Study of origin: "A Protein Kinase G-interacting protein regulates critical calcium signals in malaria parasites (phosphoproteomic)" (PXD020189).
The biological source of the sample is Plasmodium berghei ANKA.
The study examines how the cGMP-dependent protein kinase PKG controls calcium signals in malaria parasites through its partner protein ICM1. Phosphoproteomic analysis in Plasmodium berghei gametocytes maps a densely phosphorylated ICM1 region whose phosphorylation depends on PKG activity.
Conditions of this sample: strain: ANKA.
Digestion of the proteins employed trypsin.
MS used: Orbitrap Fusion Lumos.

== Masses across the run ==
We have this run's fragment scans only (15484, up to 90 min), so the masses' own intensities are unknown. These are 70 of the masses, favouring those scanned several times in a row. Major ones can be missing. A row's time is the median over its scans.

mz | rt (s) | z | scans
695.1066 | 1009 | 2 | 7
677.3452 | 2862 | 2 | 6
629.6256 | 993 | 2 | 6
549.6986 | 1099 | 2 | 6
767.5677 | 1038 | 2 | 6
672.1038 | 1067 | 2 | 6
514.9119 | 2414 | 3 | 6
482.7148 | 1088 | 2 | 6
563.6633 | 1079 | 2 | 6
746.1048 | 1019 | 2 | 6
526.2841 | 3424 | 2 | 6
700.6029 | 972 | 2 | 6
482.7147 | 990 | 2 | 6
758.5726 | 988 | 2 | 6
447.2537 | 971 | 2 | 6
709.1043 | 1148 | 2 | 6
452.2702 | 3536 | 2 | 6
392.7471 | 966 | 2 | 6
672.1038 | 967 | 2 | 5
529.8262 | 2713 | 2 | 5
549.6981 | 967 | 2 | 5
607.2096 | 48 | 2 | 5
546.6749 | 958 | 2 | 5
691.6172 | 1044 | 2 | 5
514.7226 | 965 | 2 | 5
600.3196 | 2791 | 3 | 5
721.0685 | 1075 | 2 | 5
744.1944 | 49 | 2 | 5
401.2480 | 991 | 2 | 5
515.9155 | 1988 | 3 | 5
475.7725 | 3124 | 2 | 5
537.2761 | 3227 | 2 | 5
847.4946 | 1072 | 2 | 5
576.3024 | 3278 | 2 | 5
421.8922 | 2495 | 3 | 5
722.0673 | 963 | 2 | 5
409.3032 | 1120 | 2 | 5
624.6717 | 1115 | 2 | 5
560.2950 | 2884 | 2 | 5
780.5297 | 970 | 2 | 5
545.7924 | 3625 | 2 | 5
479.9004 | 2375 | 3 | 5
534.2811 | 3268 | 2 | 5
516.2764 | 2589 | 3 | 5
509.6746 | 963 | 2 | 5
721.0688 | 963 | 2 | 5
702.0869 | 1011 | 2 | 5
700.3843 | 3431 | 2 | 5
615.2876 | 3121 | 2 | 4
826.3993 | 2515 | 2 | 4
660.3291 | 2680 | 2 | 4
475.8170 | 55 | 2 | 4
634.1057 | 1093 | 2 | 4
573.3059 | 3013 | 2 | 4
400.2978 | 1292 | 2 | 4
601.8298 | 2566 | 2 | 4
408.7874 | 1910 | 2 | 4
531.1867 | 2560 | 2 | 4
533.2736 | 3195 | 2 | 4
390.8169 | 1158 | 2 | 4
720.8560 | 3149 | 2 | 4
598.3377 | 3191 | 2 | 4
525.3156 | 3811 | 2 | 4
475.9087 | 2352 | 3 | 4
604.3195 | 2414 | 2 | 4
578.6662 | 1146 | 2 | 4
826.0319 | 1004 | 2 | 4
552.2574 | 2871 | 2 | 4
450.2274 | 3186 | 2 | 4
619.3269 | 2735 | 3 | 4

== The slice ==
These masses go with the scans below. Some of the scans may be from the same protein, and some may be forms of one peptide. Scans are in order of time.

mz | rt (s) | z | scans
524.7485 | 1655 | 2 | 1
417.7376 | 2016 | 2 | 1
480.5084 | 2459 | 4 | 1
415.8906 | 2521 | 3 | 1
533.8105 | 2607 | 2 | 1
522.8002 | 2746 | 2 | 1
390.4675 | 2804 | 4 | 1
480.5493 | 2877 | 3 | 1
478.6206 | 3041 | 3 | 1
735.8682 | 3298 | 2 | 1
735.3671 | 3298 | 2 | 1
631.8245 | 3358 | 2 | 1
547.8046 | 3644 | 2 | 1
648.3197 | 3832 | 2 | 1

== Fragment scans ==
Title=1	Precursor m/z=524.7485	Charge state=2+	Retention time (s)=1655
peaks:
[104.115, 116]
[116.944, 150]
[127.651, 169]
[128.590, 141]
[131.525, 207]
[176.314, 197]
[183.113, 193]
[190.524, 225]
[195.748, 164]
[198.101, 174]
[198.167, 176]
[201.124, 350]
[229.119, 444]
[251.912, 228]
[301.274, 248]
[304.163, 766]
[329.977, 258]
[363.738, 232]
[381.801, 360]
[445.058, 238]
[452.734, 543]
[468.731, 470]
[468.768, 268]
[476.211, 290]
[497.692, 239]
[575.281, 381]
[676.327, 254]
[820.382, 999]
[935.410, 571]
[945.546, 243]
Candidate: IDGSTVGDER (confidence 99%)
Ion assignments: 304.163 is y2 +ER | 476.211 is y4 +GD | 575.281 is y5 +V | 676.327 is y6 +T | 820.382 is y8 +GS | 935.410 is y9 +D | 229.119 is b2 +ID | 201.124 is a2

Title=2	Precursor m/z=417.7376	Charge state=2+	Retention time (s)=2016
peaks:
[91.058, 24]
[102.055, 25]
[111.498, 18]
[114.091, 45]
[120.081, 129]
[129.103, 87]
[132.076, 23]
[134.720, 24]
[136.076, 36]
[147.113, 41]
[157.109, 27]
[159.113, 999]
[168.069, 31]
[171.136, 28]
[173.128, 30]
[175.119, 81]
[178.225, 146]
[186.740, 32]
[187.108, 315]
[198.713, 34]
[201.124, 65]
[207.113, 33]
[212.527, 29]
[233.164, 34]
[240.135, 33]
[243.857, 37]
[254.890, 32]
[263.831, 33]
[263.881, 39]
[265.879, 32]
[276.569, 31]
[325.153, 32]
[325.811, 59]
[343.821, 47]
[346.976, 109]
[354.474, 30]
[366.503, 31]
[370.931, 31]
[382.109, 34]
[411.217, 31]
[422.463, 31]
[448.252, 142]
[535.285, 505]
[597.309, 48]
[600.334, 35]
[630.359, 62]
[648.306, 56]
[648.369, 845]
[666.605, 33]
Candidate: SVLSSSVR (confidence 65%); else anything else (confidence 35%)
Ion assignments: 175.119 is y1 +R | 448.252 is y4 +SSV | 535.285 is y5 +S | 648.369 is y6 +L | 187.108 is b2 +SV | 157.109 is y1-H2O | 630.359 is y6-H2O | 159.113 is a2 | 173.128 is internal LS-CO | 201.124 is internal LS

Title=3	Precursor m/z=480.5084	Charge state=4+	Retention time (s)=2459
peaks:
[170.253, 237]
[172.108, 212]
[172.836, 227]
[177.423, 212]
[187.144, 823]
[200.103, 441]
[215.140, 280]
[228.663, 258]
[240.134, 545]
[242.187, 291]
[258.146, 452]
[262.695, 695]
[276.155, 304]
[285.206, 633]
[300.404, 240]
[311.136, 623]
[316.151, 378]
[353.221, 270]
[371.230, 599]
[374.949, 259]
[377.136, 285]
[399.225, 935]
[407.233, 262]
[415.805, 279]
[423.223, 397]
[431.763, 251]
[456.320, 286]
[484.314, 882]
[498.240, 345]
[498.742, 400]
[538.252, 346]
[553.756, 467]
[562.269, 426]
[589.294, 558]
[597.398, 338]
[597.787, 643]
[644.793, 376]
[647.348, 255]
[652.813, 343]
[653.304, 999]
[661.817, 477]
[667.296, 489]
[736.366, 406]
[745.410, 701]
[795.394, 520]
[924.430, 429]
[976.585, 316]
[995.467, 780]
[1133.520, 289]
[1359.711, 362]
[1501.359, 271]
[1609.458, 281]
Candidate: IKEIIQAQAEKEDFEK (confidence 99%)
Ion assignments: 276.155 is y2 +EK | 423.223 is y3 +F | 538.252 is y4 +D | 667.296 is y5 +E | 795.394 is y6 +K | 924.430 is y7 +E | 995.467 is y8 +A | 498.240 is y8^2+ | 562.269 is y9^2+ +Q | 597.787 is y10^2+ +A | 661.817 is y11^2+ +Q | 242.187 is b2 +IK | 371.230 is b3 +E | 484.314 is b4 +I | 597.398 is b5 +I | 258.146 is y2-H2O | 553.756 is y9-NH3^2+ | 652.813 is y11-H2O^2+ | 653.304 is y11-NH3^2+ | 353.221 is b3-H2O | 456.320 is a4 | 172.108 is internal QA-CO | 200.103 is internal QA | 498.742 is y8^2+ 13C

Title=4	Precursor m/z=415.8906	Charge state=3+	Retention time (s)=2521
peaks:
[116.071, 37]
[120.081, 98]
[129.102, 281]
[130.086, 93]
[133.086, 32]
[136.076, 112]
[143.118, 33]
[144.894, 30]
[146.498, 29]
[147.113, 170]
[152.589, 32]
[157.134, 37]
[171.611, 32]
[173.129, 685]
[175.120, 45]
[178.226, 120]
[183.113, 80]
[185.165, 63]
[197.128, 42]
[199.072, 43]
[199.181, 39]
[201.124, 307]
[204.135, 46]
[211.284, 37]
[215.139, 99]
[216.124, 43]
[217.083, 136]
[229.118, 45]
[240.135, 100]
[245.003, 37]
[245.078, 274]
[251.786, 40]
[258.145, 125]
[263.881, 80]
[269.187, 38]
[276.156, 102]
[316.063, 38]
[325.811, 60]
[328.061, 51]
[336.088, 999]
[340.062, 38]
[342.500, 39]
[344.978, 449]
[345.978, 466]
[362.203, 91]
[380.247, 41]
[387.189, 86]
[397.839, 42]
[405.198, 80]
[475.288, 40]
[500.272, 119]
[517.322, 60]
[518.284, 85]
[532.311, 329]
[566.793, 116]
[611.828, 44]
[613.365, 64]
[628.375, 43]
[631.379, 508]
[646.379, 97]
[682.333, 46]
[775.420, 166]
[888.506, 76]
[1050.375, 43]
Candidate: LDELEKIEEK (confidence 99%)
Ion assignments: 147.113 is y1 +K | 276.156 is y2 +E | 405.198 is y3 +E | 518.284 is y4 +I | 646.379 is y5 +K | 775.420 is y6 +E | 888.506 is y7 +L | 566.793 is y9^2+ +DE | 229.118 is b2 +LD | 129.102 is y1-H2O | 130.086 is y1-NH3 | 258.145 is y2-H2O | 387.189 is y3-H2O | 500.272 is y4-H2O | 201.124 is a2

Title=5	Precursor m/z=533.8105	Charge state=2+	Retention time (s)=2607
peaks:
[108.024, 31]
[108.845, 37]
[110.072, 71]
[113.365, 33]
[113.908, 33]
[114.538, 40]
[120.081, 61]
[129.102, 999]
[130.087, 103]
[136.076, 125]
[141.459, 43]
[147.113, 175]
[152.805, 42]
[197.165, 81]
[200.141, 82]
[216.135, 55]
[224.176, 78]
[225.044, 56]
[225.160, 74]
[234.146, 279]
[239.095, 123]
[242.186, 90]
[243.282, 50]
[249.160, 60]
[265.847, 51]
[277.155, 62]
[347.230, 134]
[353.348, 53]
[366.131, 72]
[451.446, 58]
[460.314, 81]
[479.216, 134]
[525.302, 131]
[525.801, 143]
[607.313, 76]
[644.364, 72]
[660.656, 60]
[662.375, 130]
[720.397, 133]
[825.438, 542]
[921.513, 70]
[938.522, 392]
Candidate: KLYSDILSK (confidence 99%)
Ion assignments: 147.113 is y1 +K | 234.146 is y2 +S | 347.230 is y3 +L | 460.314 is y4 +I | 662.375 is y6 +SD | 825.438 is y7 +Y | 938.522 is y8 +L | 242.186 is b2 +KL | 607.313 is b5 +YSD | 720.397 is b6 +I | 129.102 is y1-H2O | 130.087 is y1-NH3 | 216.135 is y2-H2O | 644.364 is y6-H2O | 224.176 is b2-H2O | 225.160 is b2-NH3 | 525.302 is precursor-NH3^2+ | 249.160 is internal LY-CO | 277.155 is internal LY | 366.131 is internal YSD | 479.216 is internal LYSD | 136.076 is Imm-Y | 525.801 is precursor-NH3^2+ 13C

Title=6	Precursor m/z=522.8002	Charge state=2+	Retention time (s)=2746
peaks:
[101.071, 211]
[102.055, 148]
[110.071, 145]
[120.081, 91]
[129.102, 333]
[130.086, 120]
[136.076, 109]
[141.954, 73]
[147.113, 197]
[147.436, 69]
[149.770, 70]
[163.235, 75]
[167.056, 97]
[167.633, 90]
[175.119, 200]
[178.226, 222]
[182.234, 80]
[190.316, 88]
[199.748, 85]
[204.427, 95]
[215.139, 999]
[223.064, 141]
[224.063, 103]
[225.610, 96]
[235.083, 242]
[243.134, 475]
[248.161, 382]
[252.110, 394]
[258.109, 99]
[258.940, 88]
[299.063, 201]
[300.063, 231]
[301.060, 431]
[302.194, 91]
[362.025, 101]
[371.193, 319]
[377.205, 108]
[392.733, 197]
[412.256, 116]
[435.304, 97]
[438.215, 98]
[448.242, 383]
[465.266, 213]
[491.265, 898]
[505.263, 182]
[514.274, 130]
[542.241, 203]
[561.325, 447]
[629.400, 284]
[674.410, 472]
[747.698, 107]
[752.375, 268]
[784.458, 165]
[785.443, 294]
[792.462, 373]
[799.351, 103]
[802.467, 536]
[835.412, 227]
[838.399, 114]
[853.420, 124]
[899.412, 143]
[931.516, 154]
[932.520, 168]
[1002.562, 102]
Candidate: LEQLLAETK (confidence 99%)
Ion assignments: 147.113 is y1 +K | 248.161 is y2 +T | 377.205 is y3 +E | 448.242 is y4 +A | 561.325 is y5 +L | 674.410 is y6 +L | 802.467 is y7 +Q | 931.516 is y8 +E | 243.134 is b2 +LE | 371.193 is b3 +Q | 129.102 is y1-H2O | 130.086 is y1-NH3 | 784.458 is y7-H2O | 785.443 is y7-NH3 | 392.733 is y7-H2O^2+ | 215.139 is a2 | 101.071 is Imm-Q | 102.055 is Imm-E | 932.520 is y8 13C

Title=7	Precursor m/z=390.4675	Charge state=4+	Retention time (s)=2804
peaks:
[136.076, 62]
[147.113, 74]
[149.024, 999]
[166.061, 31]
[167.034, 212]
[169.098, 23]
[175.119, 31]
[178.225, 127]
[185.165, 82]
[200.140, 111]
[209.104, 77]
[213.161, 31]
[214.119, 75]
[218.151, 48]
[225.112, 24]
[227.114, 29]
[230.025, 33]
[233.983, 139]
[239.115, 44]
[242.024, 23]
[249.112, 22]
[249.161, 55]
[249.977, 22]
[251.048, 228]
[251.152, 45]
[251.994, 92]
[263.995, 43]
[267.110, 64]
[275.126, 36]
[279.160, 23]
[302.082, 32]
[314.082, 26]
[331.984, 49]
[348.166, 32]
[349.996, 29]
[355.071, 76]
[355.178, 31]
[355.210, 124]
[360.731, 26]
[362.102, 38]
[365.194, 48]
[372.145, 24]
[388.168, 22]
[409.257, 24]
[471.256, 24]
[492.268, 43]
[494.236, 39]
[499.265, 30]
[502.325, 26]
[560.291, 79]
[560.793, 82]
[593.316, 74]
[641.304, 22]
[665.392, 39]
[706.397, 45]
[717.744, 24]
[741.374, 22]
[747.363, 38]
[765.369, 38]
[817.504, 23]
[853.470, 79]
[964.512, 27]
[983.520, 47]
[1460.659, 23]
Candidate: IVNIHEFLTHHAK (confidence 99%)
Ion assignments: 147.113 is y1 +K | 218.151 is y2 +A | 355.210 is y3 +H | 492.268 is y4 +H | 593.316 is y5 +T | 560.291 is y9^2+ | 213.161 is b2 +IV | 706.397 is b6 | 853.470 is b7 +F | 200.140 is y2-H2O | 964.512 is y8-H2O | 185.165 is a2 | 560.793 is y9^2+ 13C

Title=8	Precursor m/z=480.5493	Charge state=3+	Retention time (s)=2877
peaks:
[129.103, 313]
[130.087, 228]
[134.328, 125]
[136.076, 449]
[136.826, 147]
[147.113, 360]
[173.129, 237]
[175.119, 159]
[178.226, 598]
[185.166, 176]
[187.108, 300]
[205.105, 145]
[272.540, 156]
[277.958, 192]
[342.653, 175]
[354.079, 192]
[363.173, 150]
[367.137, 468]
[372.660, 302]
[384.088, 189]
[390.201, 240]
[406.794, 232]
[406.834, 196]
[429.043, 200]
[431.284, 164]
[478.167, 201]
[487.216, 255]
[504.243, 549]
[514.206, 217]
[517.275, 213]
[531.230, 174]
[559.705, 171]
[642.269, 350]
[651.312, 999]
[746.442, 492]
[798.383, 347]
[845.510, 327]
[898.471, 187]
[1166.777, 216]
Candidate: GGHDFQFFNNEK (confidence 99%)
Ion assignments: 147.113 is y1 +K | 390.201 is y3 +NE | 504.243 is y4 +N | 651.312 is y5 +F | 798.383 is y6 +F | 367.137 is b4 | 514.206 is b5 +F | 642.269 is b6 +Q | 129.103 is y1-H2O | 130.087 is y1-NH3 | 487.216 is y4-NH3

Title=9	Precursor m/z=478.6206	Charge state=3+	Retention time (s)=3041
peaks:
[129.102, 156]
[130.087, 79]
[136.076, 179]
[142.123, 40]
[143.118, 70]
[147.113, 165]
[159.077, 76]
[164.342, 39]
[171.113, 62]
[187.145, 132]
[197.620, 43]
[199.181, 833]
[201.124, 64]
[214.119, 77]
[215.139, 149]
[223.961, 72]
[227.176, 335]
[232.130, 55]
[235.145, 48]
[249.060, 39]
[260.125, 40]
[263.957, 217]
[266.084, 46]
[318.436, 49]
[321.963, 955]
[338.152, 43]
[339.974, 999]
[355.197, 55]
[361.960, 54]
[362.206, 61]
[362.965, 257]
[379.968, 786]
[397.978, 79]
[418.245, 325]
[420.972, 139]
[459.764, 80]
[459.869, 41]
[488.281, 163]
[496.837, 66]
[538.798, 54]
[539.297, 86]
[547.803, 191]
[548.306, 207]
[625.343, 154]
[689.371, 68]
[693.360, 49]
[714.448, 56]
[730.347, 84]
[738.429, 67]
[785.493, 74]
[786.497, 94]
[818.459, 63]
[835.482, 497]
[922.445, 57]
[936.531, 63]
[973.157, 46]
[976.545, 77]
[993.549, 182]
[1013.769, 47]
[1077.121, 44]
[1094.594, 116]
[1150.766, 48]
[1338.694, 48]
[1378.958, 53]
Candidate: LLITGTPLHNNLK (confidence 99%)
Ion assignments: 147.113 is y1 +K | 488.281 is y4 +NNL | 625.343 is y5 +H | 738.429 is y6 +L | 835.482 is y7 +P | 418.245 is y7^2+ | 936.531 is y8 +T | 993.549 is y9 +G | 1094.594 is y10 +T | 547.803 is y10^2+ | 227.176 is b2 +LL | 129.102 is y1-H2O | 130.087 is y1-NH3 | 818.459 is y7-NH3 | 459.764 is y8-H2O^2+ | 538.798 is y10-H2O^2+ | 199.181 is a2 | 260.125 is internal TGT | 689.371 is internal PLHNNL | 548.306 is y10^2+ 13C

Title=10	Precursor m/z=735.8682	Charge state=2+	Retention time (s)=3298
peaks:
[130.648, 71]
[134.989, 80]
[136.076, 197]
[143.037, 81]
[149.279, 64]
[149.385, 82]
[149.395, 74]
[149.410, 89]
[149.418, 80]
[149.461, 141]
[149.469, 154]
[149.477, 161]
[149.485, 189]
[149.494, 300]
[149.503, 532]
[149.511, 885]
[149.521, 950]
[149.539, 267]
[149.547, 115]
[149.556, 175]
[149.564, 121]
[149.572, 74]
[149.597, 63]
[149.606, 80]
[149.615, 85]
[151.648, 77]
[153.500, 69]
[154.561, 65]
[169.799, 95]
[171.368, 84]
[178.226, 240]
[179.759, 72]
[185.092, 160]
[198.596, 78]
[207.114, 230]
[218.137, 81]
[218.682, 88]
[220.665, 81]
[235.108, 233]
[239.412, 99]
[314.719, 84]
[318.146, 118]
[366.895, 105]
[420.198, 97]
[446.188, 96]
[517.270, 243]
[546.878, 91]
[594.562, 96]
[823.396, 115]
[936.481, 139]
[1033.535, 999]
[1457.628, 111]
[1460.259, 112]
Candidate: YATTPLENIEYR picked at isotope +1 (confidence 85%); else anything else (confidence 15%)
Ion assignments: 823.396 is y6 | 936.481 is y7 +L | 1033.535 is y8 +P | 517.270 is y8^2+ | 235.108 is b2 +YA | 318.146 is b3-H2O | 207.114 is a2 | 136.076 is Imm-Y

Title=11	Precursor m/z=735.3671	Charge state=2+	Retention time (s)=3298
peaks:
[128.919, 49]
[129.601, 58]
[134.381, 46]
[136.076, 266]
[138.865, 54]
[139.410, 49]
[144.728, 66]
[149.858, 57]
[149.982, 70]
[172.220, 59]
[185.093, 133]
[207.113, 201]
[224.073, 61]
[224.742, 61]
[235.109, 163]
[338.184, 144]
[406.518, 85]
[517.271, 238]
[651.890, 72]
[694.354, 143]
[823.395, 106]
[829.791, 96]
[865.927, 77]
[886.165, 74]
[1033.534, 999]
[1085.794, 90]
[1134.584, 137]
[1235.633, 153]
Candidate: YATTPLENIEYR (confidence 99%)
Ion assignments: 338.184 is y2 +YR | 694.354 is y5 +NIE | 823.395 is y6 +E | 1033.534 is y8 +PL | 517.271 is y8^2+ | 1134.584 is y9 +T | 1235.633 is y10 +T | 235.109 is b2 +YA | 207.113 is a2 | 136.076 is Imm-Y

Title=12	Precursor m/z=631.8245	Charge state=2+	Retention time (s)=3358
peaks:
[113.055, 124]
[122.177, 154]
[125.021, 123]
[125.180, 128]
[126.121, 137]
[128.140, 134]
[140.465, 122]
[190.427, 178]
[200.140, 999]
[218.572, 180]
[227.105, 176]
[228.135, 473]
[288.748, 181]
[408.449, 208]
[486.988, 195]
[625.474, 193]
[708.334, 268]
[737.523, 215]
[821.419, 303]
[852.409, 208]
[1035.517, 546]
Candidate: NIDVINAMTGSK (confidence 90%)
Ion assignments: 708.334 is y7 | 821.419 is y8 +I | 1035.517 is y10 +DV | 228.135 is b2 +NI | 200.140 is a2

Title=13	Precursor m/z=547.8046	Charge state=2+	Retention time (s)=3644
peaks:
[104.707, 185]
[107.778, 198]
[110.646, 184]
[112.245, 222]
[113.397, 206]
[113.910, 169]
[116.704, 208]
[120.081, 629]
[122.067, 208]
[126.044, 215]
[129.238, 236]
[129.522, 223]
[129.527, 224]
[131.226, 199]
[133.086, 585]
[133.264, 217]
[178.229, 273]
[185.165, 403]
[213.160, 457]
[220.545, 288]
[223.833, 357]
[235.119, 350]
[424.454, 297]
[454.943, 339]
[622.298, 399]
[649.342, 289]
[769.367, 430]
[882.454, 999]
Candidate: VLLFSQMTR (confidence 90%)
Ion assignments: 622.298 is y5 | 769.367 is y6 +F | 882.454 is y7 +L | 213.160 is b2 +VL | 185.165 is a2 | 120.081 is Imm-F

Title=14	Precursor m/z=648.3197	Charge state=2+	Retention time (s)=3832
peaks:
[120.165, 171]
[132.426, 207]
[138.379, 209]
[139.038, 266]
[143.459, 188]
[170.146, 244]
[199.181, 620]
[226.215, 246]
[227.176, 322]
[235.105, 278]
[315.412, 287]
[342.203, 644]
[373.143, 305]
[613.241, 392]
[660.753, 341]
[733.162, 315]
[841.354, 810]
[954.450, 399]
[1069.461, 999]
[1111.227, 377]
Candidate: LLDIIDDYC[+57.0215]R (confidence 90%)
Ion assignments: 613.241 is y4 | 841.354 is y6 +ID | 1069.461 is y8 +DI | 227.176 is b2 +LL | 342.203 is b3 +D | 199.181 is a2

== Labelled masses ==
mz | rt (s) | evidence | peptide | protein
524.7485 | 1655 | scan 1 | IDGSTVGDER | Chromatin remodeling protein, putative (A0A509AKD2)
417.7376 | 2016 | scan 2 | SVLSSSVR (uncertain) | Chromatin remodeling protein, putative (A0A509AKD2), if the peptide is right
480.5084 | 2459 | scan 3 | IKEIIQAQAEKEDFEK | Chromatin remodeling protein, putative (A0A509AKD2)
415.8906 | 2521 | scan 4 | LDELEKIEEK | Chromatin remodeling protein, putative (A0A509AKD2)
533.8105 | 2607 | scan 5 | KLYSDILSK | Chromatin remodeling protein, putative (A0A509AKD2)
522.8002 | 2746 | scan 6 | LEQLLAETK | Chromatin remodeling protein, putative (A0A509AKD2)
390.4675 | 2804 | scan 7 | IVNIHEFLTHHAK | Chromatin remodeling protein, putative (A0A509AKD2)
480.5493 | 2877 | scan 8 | GGHDFQFFNNEK | Chromatin remodeling protein, putative (A0A509AKD2)
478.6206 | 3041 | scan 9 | LLITGTPLHNNLK | Chromatin remodeling protein, putative (A0A509AKD2)
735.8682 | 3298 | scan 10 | YATTPLENIEYR picked at isotope +1 | Chromatin remodeling protein, putative (A0A509AKD2)
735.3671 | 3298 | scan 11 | YATTPLENIEYR | Chromatin remodeling protein, putative (A0A509AKD2)
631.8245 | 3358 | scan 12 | NIDVINAMTGSK | Chromatin remodeling protein, putative (A0A509AKD2)
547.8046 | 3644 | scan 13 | VLLFSQMTR | Chromatin remodeling protein, putative (A0A509AKD2)
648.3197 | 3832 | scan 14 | LLDIIDDYC[+57.0215]R | Chromatin remodeling protein, putative (A0A509AKD2)

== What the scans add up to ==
- Scans 1, 3, 4, 5, 6, 7, 8, 9, 10, 11, 12, 13 and 14: 12 peptides of Chromatin remodeling protein, putative (PBANKA_0942700, A0A509AKD2). These scans cover residues 162-170, 383-395, 476-496, 554-572, 581-590, 882-903, 914-942 and 1292-1303 of its 1330 residues. Scan 2 may belong here too.